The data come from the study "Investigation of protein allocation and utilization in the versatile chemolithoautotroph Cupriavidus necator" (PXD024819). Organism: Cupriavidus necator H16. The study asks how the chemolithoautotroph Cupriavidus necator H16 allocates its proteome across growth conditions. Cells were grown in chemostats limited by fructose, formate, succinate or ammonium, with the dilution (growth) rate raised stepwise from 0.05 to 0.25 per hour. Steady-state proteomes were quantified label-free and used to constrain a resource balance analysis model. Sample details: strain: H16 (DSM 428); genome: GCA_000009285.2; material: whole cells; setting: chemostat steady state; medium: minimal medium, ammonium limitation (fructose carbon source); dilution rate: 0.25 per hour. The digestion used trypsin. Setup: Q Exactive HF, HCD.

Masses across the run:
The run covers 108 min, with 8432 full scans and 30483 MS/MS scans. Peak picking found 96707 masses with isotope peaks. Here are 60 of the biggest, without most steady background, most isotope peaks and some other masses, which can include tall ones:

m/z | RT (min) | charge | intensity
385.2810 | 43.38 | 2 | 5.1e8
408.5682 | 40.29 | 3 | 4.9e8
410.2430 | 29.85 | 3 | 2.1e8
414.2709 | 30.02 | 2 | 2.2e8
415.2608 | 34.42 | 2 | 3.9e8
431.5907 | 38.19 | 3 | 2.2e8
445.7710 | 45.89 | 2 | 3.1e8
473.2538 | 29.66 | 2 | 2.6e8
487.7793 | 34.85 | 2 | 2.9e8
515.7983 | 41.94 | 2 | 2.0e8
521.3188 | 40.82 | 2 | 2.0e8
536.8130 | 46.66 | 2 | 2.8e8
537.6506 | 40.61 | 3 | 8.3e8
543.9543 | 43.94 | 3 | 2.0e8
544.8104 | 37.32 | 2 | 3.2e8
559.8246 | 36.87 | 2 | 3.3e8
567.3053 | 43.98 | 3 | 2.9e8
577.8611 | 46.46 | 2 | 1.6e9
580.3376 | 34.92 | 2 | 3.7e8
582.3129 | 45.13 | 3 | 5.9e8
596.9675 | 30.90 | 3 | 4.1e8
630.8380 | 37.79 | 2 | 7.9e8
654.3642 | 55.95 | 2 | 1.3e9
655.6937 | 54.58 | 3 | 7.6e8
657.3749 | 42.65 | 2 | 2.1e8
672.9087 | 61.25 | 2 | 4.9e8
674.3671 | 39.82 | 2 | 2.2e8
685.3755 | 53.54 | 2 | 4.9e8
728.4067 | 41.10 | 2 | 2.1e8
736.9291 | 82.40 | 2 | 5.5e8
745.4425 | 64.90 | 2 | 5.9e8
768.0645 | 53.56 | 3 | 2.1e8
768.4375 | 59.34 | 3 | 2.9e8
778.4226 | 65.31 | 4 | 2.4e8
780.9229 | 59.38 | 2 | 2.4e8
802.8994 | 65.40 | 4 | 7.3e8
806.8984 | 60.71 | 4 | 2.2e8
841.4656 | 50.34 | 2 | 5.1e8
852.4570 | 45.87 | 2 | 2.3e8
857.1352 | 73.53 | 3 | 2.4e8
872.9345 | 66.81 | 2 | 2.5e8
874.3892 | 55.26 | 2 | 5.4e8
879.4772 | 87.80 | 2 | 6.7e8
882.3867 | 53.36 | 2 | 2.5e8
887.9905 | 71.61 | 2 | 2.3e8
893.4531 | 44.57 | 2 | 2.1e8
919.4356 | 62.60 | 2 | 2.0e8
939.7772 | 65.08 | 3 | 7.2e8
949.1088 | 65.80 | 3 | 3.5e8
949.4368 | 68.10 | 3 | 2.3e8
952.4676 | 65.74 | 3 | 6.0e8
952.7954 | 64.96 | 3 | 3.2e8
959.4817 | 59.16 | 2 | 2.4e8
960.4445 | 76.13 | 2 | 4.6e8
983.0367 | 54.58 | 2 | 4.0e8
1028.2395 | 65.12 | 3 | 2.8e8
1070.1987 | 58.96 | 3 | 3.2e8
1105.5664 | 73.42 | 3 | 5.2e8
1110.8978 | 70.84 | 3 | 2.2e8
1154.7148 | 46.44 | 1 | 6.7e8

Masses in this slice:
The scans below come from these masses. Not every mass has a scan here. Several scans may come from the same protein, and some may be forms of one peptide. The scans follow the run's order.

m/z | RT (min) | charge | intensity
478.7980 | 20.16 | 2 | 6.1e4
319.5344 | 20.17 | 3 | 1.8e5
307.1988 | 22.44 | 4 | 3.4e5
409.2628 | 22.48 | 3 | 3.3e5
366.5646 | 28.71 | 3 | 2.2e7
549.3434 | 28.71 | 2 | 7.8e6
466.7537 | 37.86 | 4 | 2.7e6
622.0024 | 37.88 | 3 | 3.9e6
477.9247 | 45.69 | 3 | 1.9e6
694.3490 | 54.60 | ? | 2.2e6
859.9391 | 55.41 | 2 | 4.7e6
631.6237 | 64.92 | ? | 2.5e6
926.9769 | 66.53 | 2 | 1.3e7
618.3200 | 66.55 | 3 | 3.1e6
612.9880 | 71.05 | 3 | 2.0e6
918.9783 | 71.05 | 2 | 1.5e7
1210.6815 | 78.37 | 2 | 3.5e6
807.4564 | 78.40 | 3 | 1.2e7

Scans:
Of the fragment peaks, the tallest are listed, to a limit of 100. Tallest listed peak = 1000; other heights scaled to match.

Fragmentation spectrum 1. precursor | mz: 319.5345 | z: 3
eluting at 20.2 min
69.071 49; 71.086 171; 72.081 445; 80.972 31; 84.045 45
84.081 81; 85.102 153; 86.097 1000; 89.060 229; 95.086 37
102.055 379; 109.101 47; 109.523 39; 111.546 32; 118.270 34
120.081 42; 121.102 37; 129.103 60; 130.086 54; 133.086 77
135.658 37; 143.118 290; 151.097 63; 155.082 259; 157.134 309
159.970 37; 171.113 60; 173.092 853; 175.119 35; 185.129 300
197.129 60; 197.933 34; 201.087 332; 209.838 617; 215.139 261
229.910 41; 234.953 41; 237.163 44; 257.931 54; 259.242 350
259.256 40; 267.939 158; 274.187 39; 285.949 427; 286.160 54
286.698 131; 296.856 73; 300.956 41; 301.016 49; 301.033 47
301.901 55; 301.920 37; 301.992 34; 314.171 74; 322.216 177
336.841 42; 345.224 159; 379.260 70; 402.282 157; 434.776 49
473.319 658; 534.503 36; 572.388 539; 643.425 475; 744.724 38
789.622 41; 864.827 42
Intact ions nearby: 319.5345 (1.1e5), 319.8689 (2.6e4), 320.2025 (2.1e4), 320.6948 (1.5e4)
Fragment annotation:
402.282 y3
473.319 y4
237.163 y4^2
572.388 y5
286.698 y5^2
643.425 y6
322.216 y6^2
201.087 b2
314.171 b3
129.103 y1-H2O
130.086 y1-NH3
173.092 a2
143.118 internal AV-CO
157.134 internal IA-CO
171.113 internal AV
185.129 internal IA
72.081 immonium V
84.045 immonium E-H2O
84.081 immonium K-NH3
86.097 immonium L/I
102.055 immonium E
Candidate peptides:
1. AEIAVAVRK (99%)
Protein: 5-methyltetrahydropteroyltriglutamate--homocysteine methyltransferase (metE, Q0K0V6)

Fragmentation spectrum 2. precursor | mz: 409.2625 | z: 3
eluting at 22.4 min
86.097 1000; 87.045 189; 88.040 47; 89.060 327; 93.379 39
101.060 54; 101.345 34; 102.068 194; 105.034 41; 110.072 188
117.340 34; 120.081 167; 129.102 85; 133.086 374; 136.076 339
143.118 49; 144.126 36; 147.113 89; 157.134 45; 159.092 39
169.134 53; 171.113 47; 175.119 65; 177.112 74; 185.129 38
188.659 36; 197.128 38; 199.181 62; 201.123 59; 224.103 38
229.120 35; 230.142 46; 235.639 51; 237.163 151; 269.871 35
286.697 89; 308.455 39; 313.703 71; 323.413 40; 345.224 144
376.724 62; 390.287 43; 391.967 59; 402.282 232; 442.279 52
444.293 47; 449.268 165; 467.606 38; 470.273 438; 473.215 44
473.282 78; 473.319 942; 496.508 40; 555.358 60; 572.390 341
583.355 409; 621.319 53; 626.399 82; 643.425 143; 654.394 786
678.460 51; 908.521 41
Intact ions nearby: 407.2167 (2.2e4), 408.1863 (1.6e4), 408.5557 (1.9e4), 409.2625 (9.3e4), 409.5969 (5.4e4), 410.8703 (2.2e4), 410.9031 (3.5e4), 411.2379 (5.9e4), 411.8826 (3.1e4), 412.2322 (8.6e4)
Compared with scan 1, this peptide measures about 269.18 Da heavier. Recurring here: that scan's y3, y4, y4^2, y5, y5^2 and y6. Moved by the same mass: scan 1's b2 to 470.273 (b4 here), b3 to 583.355 (b5 here).
Fragment annotation:
147.113 y1
402.282 y3
473.319 y4
237.163 y4^2
572.390 y5
286.697 y5^2
643.425 y6
470.273 b4
235.639 b4^2
583.355 b5
654.394 b6
129.102 y1-H2O
555.358 y5-NH3
626.399 y6-NH3
313.703 y6-NH3^2
442.279 a4
143.118 internal AV-CO
157.134 internal IA-CO
171.113 internal AV
185.129 internal IA
86.097 immonium L/I
Candidate peptides:
1. IRAEIAVAVRK (99%)
Protein: 5-methyltetrahydropteroyltriglutamate--homocysteine methyltransferase (metE, Q0K0V6)

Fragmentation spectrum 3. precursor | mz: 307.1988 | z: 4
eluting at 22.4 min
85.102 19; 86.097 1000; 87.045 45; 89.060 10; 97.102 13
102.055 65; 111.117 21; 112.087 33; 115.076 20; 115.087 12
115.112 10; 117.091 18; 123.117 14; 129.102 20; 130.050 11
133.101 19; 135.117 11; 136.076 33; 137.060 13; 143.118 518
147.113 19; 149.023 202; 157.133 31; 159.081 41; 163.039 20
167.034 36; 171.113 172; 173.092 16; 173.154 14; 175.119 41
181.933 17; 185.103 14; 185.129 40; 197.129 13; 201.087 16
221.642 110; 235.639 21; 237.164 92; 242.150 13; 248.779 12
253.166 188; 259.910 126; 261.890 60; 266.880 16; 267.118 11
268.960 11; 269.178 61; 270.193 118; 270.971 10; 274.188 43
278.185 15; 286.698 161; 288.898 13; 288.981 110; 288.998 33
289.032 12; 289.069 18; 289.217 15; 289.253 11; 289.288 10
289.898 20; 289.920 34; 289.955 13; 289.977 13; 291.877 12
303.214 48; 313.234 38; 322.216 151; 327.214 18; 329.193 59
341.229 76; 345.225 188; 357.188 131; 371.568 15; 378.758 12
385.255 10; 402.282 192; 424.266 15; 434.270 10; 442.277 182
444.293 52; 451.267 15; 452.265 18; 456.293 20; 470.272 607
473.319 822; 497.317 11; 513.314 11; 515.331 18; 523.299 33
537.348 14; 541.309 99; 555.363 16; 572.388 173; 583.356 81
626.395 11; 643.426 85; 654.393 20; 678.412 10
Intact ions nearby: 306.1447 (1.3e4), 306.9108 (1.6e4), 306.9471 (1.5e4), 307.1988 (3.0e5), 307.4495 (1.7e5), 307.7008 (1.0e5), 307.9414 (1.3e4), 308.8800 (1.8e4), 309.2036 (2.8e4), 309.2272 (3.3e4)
The same neutral mass as scan 2, in a different charge state and at about the same time. The peaks in common include that scan's b6, y1, y3, y4, y4^2, y5, y5^2 and y6.
Fragment annotation:
147.113 y1
303.214 y2
402.282 y3
473.319 y4
237.164 y4^2
572.388 y5
286.698 y5^2
643.426 y6
322.216 y6^2
378.758 y7^2
371.568 y10^3
270.193 b2
341.229 b3
470.272 b4
235.639 b4^2
583.356 b5
654.393 b6
129.102 y1-H2O
385.255 y3-NH3
456.293 y4-NH3
555.363 y5-NH3
278.185 y5-NH3^2
626.395 y6-NH3
434.270 y8-H2O^2
253.166 b2-NH3
452.265 b4-H2O
313.234 a3
442.277 a4
143.118 internal AV-CO
157.133 internal IA-CO
171.113 internal AV
173.092 internal AE-CO
185.129 internal IA
201.087 internal AE
242.150 internal AVA
327.214 internal AVR
357.188 internal RAE
86.097 immonium L/I
102.055 immonium E
112.087 immonium R-NH3
Candidate peptides:
1. IRAEIAVAVRK (99%)
Protein: 5-methyltetrahydropteroyltriglutamate--homocysteine methyltransferase (metE, Q0K0V6)

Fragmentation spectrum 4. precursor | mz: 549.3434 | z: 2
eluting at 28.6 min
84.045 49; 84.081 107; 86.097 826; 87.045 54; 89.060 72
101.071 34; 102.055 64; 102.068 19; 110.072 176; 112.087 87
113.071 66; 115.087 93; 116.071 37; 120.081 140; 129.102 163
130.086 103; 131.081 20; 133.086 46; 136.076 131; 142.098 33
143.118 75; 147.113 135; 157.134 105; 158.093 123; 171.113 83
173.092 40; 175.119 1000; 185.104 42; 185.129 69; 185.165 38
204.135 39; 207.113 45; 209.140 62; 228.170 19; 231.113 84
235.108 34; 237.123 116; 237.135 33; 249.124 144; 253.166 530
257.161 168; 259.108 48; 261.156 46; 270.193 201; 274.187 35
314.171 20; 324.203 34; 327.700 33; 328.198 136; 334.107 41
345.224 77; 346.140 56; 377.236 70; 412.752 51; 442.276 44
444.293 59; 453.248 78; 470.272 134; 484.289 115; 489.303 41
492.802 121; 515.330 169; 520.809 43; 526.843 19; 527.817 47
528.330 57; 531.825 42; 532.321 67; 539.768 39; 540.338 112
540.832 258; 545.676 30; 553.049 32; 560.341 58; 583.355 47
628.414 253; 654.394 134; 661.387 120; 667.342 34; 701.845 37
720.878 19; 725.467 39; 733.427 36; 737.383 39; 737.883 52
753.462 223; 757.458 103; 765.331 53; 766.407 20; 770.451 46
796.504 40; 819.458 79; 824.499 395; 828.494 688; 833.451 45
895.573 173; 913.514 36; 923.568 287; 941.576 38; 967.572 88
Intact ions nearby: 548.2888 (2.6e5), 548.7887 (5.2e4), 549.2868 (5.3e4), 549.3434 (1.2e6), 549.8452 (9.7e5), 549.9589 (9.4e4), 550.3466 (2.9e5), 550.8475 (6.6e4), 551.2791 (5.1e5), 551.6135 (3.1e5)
Compared with scan 2, this peptide measures about 128.09 Da lighter. Recurring here: scan 2's b4, b5 and b6. Shifted by that mass: that scan's y3 to 274.187 (y2 here), y4 to 345.224 (y3 here), y5 to 444.293 (y4 here), y6 to 515.330 (y5 here).
Fragment annotation:
175.119 y1
274.187 y2
345.224 y3
444.293 y4
515.330 y5
628.414 y6
757.458 y7
828.494 y8
492.802 y9^2
270.193 b2
470.272 b4
583.355 b5
654.394 b6
327.700 b6^2
753.462 b7
377.236 b7^2
824.499 b8
412.752 b8^2
923.568 b9
158.093 y1-NH3
257.161 y2-NH3
328.198 y3-NH3
967.572 y9-NH3
484.289 y9-NH3^2
253.166 b2-NH3
324.203 b3-NH3
453.248 b4-NH3
442.276 a4
725.467 a7
796.504 a8
895.573 a9
540.338 parent-H2O^2
540.832 parent-NH3^2
143.118 internal AV-CO
157.134 internal IA-CO
171.113 internal AV
185.129 internal IA
314.171 internal AEI
84.045 immonium E-H2O
86.097 immonium L/I
102.055 immonium E
112.087 immonium R-NH3
Candidate peptides:
1. IRAEIAVAVR (99%)
Protein: 5-methyltetrahydropteroyltriglutamate--homocysteine methyltransferase (metE, Q0K0V6)

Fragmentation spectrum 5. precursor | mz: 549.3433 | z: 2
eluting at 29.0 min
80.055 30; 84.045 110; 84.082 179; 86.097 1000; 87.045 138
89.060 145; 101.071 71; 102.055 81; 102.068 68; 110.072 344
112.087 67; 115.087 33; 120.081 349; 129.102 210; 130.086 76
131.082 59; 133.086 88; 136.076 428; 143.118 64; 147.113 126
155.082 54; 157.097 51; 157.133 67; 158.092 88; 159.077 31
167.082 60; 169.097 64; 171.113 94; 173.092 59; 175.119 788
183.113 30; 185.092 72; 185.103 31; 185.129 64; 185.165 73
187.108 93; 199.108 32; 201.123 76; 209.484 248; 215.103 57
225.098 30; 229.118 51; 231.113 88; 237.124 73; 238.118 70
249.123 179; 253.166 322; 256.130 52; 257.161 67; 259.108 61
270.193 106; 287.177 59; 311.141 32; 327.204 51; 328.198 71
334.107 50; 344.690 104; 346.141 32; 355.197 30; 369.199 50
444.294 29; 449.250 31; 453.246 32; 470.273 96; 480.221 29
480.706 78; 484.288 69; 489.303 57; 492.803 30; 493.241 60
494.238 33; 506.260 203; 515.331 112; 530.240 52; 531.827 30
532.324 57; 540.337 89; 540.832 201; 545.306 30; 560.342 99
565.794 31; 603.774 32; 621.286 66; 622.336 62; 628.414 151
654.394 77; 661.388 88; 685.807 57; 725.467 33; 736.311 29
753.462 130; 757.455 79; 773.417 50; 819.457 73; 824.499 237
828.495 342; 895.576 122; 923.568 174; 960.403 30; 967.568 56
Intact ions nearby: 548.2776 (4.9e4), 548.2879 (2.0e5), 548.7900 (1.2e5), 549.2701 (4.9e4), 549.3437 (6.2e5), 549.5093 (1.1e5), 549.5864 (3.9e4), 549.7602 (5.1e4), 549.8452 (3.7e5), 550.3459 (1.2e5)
The same precursor as scan 4 and at about the same time. The peaks in common include that scan's b9, y1, y4, y5, y6, y7, y8 and y9^2.
Fragment annotation:
175.119 y1
444.294 y4
515.331 y5
628.414 y6
757.455 y7
828.495 y8
492.803 y9^2
270.193 b2
470.273 b4
654.394 b6
753.462 b7
824.499 b8
923.568 b9
158.092 y1-NH3
257.161 y2-NH3
328.198 y3-NH3
967.568 y9-NH3
484.288 y9-NH3^2
253.166 b2-NH3
453.246 b4-NH3
725.467 a7
895.576 a9
540.337 parent-H2O^2
540.832 parent-NH3^2
143.118 internal AV-CO
157.133 internal IA-CO
171.113 internal AV
185.129 internal IA
84.045 immonium E-H2O
86.097 immonium L/I
102.055 immonium E
112.087 immonium R-NH3
Candidate peptides:
1. IRAEIAVAVR (99%)
Protein: 5-methyltetrahydropteroyltriglutamate--homocysteine methyltransferase (metE, Q0K0V6)

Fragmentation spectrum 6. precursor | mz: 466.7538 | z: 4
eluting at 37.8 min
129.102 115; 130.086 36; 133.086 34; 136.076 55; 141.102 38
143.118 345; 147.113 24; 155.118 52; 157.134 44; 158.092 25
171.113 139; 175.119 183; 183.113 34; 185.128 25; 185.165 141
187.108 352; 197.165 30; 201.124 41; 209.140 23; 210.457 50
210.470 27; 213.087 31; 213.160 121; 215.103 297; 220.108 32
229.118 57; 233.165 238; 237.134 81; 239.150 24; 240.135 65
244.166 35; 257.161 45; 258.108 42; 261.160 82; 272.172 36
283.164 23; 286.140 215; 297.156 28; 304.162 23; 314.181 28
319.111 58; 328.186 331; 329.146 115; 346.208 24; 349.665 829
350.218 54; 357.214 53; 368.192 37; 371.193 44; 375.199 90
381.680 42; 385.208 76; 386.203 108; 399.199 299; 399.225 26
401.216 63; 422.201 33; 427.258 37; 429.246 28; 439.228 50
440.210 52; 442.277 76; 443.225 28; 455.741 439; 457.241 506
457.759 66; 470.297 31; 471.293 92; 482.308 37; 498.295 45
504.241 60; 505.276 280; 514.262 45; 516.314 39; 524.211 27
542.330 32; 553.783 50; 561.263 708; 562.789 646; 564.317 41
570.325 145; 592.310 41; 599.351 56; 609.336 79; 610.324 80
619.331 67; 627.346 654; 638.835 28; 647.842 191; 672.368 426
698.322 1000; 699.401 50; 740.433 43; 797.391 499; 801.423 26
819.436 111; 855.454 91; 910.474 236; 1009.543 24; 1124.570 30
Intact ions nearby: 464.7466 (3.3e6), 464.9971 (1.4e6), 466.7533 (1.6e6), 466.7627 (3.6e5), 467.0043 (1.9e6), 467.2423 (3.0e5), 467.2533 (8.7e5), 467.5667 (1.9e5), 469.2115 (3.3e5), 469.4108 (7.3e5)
Fragment annotation:
175.119 y1
304.162 y2
375.199 y3
504.241 y4
561.263 y5
698.322 y6
349.665 y6^2
797.391 y7
399.199 y7^2
910.474 y8
455.741 y8^2
1009.543 y9
505.276 y9^2
1124.570 y10
562.789 y10^2
619.331 y11^2
647.842 y12^2
257.161 b2
386.203 b3
457.241 b4
570.325 b5
627.346 b6
740.433 b7
855.454 b8
158.092 y1-NH3
553.783 y10-H2O^2
638.835 y12-H2O^2
239.150 b2-H2O
240.135 b2-NH3
368.192 b3-H2O
439.228 b4-H2O
440.210 b4-NH3
609.336 b6-H2O
610.324 b6-NH3
672.368 b13-NH3^2
429.246 a4
542.330 a5
599.351 a6
143.118 internal LG-CO
157.134 internal AL-CO
171.113 internal LG
185.128 internal AL
185.165 internal VL-CO
187.108 internal DV-CO
201.124 internal LD-CO
209.140 internal VH-CO
213.160 internal VL
215.103 internal DV
229.118 internal LD
237.134 internal VH
258.108 internal QE
286.140 internal GLD
328.186 internal LDV
329.146 internal QEA
350.218 internal LVH
371.193 internal EALG
385.208 internal GLDV
399.225 internal LGLD
427.258 internal DVLV
Candidate peptides:
1. KQEALGLDVLVHGEAER (99%)
Protein: 5-methyltetrahydropteroyltriglutamate--homocysteine methyltransferase (metE, Q0K0V6)

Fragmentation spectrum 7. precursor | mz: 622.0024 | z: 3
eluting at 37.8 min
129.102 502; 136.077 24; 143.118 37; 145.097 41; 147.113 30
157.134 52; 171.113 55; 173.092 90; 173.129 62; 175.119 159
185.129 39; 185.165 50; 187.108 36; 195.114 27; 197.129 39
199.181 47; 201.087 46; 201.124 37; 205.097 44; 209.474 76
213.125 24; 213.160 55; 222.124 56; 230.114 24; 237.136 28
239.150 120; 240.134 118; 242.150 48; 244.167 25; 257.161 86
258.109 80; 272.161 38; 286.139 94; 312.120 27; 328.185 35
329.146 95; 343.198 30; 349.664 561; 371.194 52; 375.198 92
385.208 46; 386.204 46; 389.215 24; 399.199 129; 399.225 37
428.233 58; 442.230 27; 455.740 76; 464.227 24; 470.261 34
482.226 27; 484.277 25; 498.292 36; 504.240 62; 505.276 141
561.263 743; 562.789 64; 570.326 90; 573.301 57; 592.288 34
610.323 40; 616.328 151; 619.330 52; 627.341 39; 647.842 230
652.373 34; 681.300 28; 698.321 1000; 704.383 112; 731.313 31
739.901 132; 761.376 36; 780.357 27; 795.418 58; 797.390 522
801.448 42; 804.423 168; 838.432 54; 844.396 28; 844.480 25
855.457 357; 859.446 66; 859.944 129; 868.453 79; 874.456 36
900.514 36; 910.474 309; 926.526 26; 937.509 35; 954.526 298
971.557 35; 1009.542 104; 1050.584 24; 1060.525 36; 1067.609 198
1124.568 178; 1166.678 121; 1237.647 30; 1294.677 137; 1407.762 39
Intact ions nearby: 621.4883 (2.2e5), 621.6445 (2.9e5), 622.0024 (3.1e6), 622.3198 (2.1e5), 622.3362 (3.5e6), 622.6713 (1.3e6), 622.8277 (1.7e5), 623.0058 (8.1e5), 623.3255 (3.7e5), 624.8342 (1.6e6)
Same neutral mass as scan 6, in a different charge state and at about the same time. Recurring here: scan 6's y8, y8^2, y9, y9^2, y10, y10^2, y11^2 and y12^2.
Fragment annotation:
175.119 y1
375.198 y3
504.240 y4
561.263 y5
698.321 y6
349.664 y6^2
797.390 y7
399.199 y7^2
910.474 y8
455.740 y8^2
1009.542 y9
505.276 y9^2
1124.568 y10
562.789 y10^2
1237.647 y11
619.330 y11^2
1294.677 y12
647.842 y12^2
1407.762 y13
704.383 y13^2
739.901 y14^2
804.423 y15^2
868.453 y16^2
257.161 b2
386.204 b3
570.326 b5
627.341 b6
855.457 b8
428.233 b8^2
954.526 b9
1067.609 b10
1166.678 b11
652.373 b12^2
681.300 y6-NH3
780.357 y7-NH3
795.418 y15-H2O^2
859.446 y16-H2O^2
859.944 y16-NH3^2
239.150 b2-H2O
240.134 b2-NH3
610.323 b6-NH3
838.432 b8-NH3
1050.584 b10-NH3
926.526 a9
616.328 parent-NH3^3
143.118 internal LG-CO
157.134 internal AL-CO
171.113 internal LG
173.092 internal EA-CO
185.129 internal AL
185.165 internal VL-CO
201.087 internal EA
213.160 internal VL
230.114 internal QE-CO
237.136 internal VH
242.150 internal ALG
258.109 internal QE
286.139 internal GLD
328.185 internal LDV
329.146 internal QEA
371.194 internal EALG
385.208 internal GLDV
399.225 internal LGLD
442.230 internal QEAL
Candidate peptides:
1. KQEALGLDVLVHGEAER (99%)
Protein: 5-methyltetrahydropteroyltriglutamate--homocysteine methyltransferase (metE, Q0K0V6)

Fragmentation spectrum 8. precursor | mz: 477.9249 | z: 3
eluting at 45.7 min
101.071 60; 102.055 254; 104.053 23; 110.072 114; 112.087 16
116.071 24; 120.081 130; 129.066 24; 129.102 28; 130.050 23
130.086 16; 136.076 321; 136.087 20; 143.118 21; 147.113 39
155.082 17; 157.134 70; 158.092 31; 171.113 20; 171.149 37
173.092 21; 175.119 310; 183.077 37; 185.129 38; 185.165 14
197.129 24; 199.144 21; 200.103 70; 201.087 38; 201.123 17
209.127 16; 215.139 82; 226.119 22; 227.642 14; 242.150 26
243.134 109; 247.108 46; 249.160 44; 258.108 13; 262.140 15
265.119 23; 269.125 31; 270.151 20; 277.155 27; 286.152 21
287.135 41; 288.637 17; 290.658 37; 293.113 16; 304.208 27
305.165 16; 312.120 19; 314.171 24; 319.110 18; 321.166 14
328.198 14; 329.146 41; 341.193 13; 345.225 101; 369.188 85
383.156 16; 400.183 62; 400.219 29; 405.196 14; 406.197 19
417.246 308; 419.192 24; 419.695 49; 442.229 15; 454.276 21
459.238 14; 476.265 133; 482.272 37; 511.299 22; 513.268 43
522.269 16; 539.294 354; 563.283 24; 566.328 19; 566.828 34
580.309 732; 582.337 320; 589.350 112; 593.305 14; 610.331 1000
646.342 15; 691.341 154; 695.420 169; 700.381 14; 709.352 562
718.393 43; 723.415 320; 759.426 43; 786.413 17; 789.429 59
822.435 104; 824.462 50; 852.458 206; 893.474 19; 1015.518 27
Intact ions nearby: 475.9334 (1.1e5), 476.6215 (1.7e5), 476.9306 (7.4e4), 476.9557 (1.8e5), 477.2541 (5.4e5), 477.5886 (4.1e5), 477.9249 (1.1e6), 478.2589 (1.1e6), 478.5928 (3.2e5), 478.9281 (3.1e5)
Fragment annotation:
175.119 y1
417.246 y3
209.127 y3^2
580.309 y4
290.658 y4^2
709.352 y5
822.435 y6
893.474 y7
369.188 b3
482.272 b4
539.294 b5
270.151 b5^2
610.331 b6
723.415 b7
852.458 b8
1015.518 b9
158.092 y1-NH3
286.152 y2-H2O
287.135 y2-NH3
400.219 y3-NH3
563.283 y4-NH3
691.341 y5-H2O
522.269 b5-NH3
593.305 b6-NH3
341.193 a3
454.276 a4
511.299 a5
582.337 a6
695.420 a7
824.462 a8
101.071 internal GA-CO
129.066 internal GA
143.118 internal IG-CO
157.134 internal AL-CO
171.113 internal IG
185.129 internal AL
215.139 internal EI-CO
242.150 internal IGA
243.134 internal EI
249.160 internal YL-CO
265.119 internal EY-CO
277.155 internal YL
293.113 internal EY
314.171 internal ALE
406.197 internal LEY
102.055 immonium E
112.087 immonium R-NH3
136.076 immonium Y
Candidate peptides:
1. [Delta:H(2)C(2)]-RGEIGALEYLER (80%)
Protein: 5-methyltetrahydropteroyltriglutamate--homocysteine methyltransferase (metE, Q0K0V6), if the peptide is right

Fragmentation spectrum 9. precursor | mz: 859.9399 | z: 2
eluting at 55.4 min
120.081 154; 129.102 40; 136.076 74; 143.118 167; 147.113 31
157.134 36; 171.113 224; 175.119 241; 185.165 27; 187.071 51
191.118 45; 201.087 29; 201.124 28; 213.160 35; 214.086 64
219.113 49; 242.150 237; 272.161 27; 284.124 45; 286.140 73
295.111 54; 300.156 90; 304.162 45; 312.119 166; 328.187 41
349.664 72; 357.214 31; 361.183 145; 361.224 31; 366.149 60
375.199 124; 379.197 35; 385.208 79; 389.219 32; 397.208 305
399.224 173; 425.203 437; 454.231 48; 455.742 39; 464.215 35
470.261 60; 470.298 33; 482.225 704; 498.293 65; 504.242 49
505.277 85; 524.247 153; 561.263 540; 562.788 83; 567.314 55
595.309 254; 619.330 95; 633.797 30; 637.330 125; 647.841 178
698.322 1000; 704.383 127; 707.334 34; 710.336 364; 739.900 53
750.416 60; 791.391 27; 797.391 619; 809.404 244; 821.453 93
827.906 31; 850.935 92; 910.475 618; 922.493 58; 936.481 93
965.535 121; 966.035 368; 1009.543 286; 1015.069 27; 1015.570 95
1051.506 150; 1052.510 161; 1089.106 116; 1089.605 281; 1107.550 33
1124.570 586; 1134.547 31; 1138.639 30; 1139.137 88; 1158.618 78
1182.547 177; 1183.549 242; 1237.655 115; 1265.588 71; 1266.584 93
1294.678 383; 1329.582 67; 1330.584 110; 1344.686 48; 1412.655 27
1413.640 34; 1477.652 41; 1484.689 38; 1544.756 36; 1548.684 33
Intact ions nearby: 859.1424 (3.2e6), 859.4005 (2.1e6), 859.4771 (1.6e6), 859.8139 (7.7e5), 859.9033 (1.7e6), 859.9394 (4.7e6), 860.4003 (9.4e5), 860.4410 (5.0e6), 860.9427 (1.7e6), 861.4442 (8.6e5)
Compared with scan 7, this peptide measures about 145.12 Da lighter. The peaks in common include that scan's y10, y10^2, y11, y11^2, y12, y12^2, y13^2 and y14^2. Shifted by that mass: scan 7's b5 to 425.203 (b4 here), b6 to 482.225 (b5 here), b8 to 710.336 (b7 here), b9 to 809.404 (b8 here), b10 to 922.493 (b9 here).
Fragment annotation:
175.119 y1
304.162 y2
375.199 y3
504.242 y4
561.263 y5
698.322 y6
797.391 y7
910.475 y8
455.742 y8^2
1009.543 y9
505.277 y9^2
1124.570 y10
562.788 y10^2
1237.655 y11
619.330 y11^2
1294.678 y12
647.841 y12^2
704.383 y13^2
739.900 y14^2
312.119 b3
425.203 b4
482.225 b5
595.309 b6
710.336 b7
809.404 b8
922.493 b9
1158.618 b11
1344.686 b13
1544.756 b15
1107.550 y10-NH3
464.215 b5-H2O
791.391 b8-H2O
284.124 a3
397.208 a4
454.231 a5
567.314 a6
850.935 parent-H2O^2
185.165 internal VL-CO
187.071 internal GE
201.087 internal EA
213.160 internal VL
286.140 internal GLD
328.187 internal LDV
385.208 internal GLDV
399.224 internal LGLD
Candidate peptides:
1. [Gln->pyro-Glu]-QEALGLDVLVHGEAER (99%)
Protein: 5-methyltetrahydropteroyltriglutamate--homocysteine methyltransferase (metE, Q0K0V6)
Likely also present: AVAFM[Oxidation]MDDALLYGER [z=2] - b2 171.113, b3 242.150, y3 361.183, b4 389.219, y4 524.247, y5 637.330, y6 750.416, y7 821.453, y8 936.481, y9 1051.506, y10 1182.547, y11 1329.582

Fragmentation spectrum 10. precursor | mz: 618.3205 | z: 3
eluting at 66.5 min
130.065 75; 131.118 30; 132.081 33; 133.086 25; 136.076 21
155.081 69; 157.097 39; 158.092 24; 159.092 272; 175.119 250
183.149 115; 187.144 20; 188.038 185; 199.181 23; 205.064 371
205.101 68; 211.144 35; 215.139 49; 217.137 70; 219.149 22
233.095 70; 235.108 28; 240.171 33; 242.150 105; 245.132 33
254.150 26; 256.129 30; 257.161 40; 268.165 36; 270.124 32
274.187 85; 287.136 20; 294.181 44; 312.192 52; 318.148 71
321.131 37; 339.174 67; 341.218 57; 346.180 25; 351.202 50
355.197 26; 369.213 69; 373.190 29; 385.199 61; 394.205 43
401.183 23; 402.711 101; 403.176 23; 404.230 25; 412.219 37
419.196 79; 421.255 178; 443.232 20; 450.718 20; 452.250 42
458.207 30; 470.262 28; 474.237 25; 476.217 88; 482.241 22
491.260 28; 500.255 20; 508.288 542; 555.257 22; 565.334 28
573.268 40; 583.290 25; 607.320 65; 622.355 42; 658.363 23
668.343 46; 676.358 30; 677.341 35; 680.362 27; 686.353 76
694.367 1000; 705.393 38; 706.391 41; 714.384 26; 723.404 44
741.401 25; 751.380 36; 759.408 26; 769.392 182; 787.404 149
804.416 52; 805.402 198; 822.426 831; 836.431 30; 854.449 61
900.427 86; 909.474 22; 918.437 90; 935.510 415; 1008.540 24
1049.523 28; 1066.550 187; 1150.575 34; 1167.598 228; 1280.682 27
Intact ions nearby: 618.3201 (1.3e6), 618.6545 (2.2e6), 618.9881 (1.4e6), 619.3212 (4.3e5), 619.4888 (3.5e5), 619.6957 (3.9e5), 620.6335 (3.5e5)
Fragment annotation:
175.119 y1
274.187 y2
421.255 y3
508.288 y4
694.367 y5
822.426 y6
935.510 y7
1066.550 y8
1167.598 y9
1280.682 y10
205.064 b2
318.148 b3
419.196 b4
476.217 b5
573.268 b6
686.353 b7
787.404 b8
918.437 b9
158.092 y1-NH3
257.161 y2-NH3
404.230 y3-NH3
491.260 y4-NH3
676.358 y5-H2O
677.341 y5-NH3
339.174 y5-NH3^2
804.416 y6-H2O
805.402 y6-NH3
402.711 y6-H2O^2
1049.523 y8-NH3
1150.575 y9-NH3
680.362 y11-H2O^2
254.150 b3-CH4SO
355.197 b4-CH4SO
401.183 b4-H2O
412.219 b5-CH4SO
458.207 b5-H2O
555.257 b6-H2O
622.355 b7-CH4SO
668.343 b7-H2O
723.404 b8-CH4SO
769.392 b8-H2O
854.449 b9-CH4SO
900.427 b9-H2O
658.363 a7
759.408 a8
155.081 internal GP
183.149 internal PI-CO
187.144 internal LT-CO
205.101 internal TM-CO
211.144 internal PI
215.139 internal LT
217.137 internal ML-CO
233.095 internal TM
235.108 internal SF
242.150 internal LQ
245.132 internal ML
256.129 internal TGP
268.165 internal GPI
294.181 internal PIT-H2O
312.192 internal PIT
346.180 internal ITM
369.213 internal LTGP
373.190 internal MLQ
443.232 internal PITM
474.237 internal TMLQ
159.092 immonium W
Candidate peptides:
1. GM[Oxidation]LTGPITMLQWSFVR (99%)
Protein: 5-methyltetrahydropteroyltriglutamate--homocysteine methyltransferase (metE, Q0K0V6)

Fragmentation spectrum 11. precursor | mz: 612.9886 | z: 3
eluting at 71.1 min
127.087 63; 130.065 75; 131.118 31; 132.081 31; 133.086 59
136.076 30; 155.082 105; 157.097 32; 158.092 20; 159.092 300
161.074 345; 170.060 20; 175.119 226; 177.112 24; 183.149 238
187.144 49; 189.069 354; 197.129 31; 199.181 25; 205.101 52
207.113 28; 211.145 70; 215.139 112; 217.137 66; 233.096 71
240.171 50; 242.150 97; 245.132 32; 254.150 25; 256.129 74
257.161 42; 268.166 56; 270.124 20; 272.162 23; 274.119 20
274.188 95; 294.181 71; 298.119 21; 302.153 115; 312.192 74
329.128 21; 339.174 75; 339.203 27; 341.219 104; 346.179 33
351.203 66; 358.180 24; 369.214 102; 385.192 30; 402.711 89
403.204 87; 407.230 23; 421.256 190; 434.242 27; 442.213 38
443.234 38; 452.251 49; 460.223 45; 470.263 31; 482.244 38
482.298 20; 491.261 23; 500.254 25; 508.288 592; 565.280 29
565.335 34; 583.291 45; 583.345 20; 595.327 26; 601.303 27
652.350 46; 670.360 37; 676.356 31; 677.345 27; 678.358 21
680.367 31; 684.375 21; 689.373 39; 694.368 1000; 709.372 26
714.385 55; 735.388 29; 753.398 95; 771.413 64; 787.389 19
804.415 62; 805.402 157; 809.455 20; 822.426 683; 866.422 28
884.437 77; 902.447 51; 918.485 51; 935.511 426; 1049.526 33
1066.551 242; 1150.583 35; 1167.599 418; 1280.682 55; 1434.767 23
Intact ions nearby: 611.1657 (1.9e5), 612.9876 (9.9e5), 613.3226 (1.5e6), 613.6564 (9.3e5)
Against scan 10, this peptide measures about 16.00 Da lighter. Shared peaks include scan 10's y3, y4, y5, y6, y7, y8, y9 and y10. Moved by the same mass: scan 10's b2 to 189.069, b3 to 302.153, b4 to 403.204, b5 to 460.223, b7 to 670.360.
Fragment annotation:
175.119 y1
274.188 y2
421.256 y3
508.288 y4
694.368 y5
822.426 y6
935.511 y7
1066.551 y8
1167.599 y9
1280.682 y10
689.373 y11^2
1434.767 y12
189.069 b2
302.153 b3
403.204 b4
460.223 b5
670.360 b7
771.413 b8
902.447 b9
158.092 y1-NH3
257.161 y2-NH3
491.261 y4-NH3
676.356 y5-H2O
677.345 y5-NH3
339.174 y5-NH3^2
804.415 y6-H2O
805.402 y6-NH3
402.711 y6-H2O^2
918.485 y7-NH3
1049.526 y8-NH3
1150.583 y9-NH3
680.367 y11-H2O^2
709.372 y12-NH3^2
385.192 b4-H2O
442.213 b5-H2O
652.350 b7-H2O
753.398 b8-H2O
884.437 b9-H2O
161.074 a2
127.087 internal GP-CO
155.082 internal GP
183.149 internal PI-CO
187.144 internal LT-CO
197.129 internal LT-H2O
205.101 internal TM-CO
211.145 internal PI
215.139 internal LT
217.137 internal ML-CO
233.096 internal TM
242.150 internal LQ
245.132 internal ML
254.150 internal LTG-H2O
256.129 internal TGP
268.166 internal GPI
272.162 internal LTG
274.119 internal WS
294.181 internal PIT-H2O
312.192 internal PIT
346.179 internal MLT
369.214 internal LTGP
443.234 internal PITM
684.375 internal PITMLQ
159.092 immonium W
Candidate peptides:
1. GMLTGPITMLQWSFVR (99%)
Protein: 5-methyltetrahydropteroyltriglutamate--homocysteine methyltransferase (metE, Q0K0V6)

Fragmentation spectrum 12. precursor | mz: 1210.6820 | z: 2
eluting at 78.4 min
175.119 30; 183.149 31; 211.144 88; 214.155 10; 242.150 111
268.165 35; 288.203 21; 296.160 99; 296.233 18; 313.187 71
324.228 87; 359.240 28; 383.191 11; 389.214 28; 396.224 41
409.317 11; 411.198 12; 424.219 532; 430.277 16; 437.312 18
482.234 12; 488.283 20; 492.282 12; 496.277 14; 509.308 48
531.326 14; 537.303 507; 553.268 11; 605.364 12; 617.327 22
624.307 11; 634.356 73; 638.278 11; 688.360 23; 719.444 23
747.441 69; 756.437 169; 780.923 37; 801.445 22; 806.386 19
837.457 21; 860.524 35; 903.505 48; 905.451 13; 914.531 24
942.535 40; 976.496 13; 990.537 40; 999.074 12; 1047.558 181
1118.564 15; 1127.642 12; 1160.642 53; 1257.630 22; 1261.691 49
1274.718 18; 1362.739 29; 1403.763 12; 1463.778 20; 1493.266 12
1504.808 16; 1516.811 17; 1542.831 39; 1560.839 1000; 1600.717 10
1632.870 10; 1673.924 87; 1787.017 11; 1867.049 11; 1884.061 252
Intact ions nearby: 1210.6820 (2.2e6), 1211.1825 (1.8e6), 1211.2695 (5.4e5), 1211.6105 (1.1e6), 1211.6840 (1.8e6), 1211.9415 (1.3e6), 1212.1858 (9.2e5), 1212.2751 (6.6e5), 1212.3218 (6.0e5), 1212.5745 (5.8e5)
Fragment annotation:
175.119 y1
288.203 y2
359.240 y3
430.277 y4
531.326 y5
756.437 y7
903.505 y8
990.537 y9
1047.558 y10
1160.642 y11
1261.691 y12
1362.739 y13
1463.778 y14
1560.839 y15
780.923 y15^2
1673.924 y16
837.457 y16^2
1787.017 y17
1884.061 y18
942.535 y18^2
999.074 y19^2
296.160 b3
424.219 b4
537.303 b5
634.356 b6
747.441 b7
860.524 b8
1542.831 y15-H2O
1867.049 y18-NH3
617.327 b6-NH3
268.165 a3
396.224 a4
509.308 a5
719.444 a7
183.149 internal LP-CO
211.144 internal LP
214.155 internal LQ-CO
242.150 internal LQ
313.187 internal ALQ
324.228 internal LPL
437.312 internal LPLL
Candidate peptides:
1. [Gln->pyro-Glu]-QALQLPLLPTTTIGSFPQTAAIR (99%)
Protein: 5-methyltetrahydropteroyltriglutamate--homocysteine methyltransferase (metE, Q0K0V6)
Likely also present: FGVSAAAMAVAAAPGAGGAAAAEEQTEFNVILAEVGANK [z=3] - y4 389.214, y5 488.283, y7 688.360, y8 801.445, b9 806.386, b10 905.451, y9 914.531, b11 976.496, b13 1118.564, y11 1127.642, y12 1274.718, y14 1504.808, y15 1632.870

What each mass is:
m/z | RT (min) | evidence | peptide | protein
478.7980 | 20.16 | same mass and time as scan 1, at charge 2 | AEIAVAVRK | metE
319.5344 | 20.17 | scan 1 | AEIAVAVRK | metE
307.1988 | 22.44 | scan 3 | IRAEIAVAVRK | metE
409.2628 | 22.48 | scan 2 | IRAEIAVAVRK | metE
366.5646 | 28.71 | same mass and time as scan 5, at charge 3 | IRAEIAVAVR | metE
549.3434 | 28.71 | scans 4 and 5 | IRAEIAVAVR | metE
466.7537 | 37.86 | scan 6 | KQEALGLDVLVHGEAER | metE
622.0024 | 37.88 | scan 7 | KQEALGLDVLVHGEAER | metE
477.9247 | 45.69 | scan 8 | [Delta:H(2)C(2)]-RGEIGALEYLER (uncertain) | metE, if the peptide is right
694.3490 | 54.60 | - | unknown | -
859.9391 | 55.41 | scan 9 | [Gln->pyro-Glu]-QEALGLDVLVHGEAER | metE
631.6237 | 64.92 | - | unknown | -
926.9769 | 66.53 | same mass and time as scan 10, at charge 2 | GM[Oxidation]LTGPITMLQWSFVR | metE
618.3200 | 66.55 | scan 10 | GM[Oxidation]LTGPITMLQWSFVR | metE
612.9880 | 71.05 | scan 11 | GMLTGPITMLQWSFVR | metE
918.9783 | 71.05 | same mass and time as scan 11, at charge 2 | GMLTGPITMLQWSFVR | metE
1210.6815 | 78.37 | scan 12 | [Gln->pyro-Glu]-QALQLPLLPTTTIGSFPQTAAIR | metE
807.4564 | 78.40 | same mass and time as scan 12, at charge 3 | [Gln->pyro-Glu]-QALQLPLLPTTTIGSFPQTAAIR | metE

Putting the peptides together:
- Scans 1, 2, 3, 4, 5, 6, 7, 9, 10, 11 and 12: 7 peptides of 5-methyltetrahydropteroyltriglutamate--homocysteine methyltransferase (metE, Q0K0V6). These scans cover residues 420-442, 462-488 and 551-566 of its 792 residues. Scan 8 may belong here too.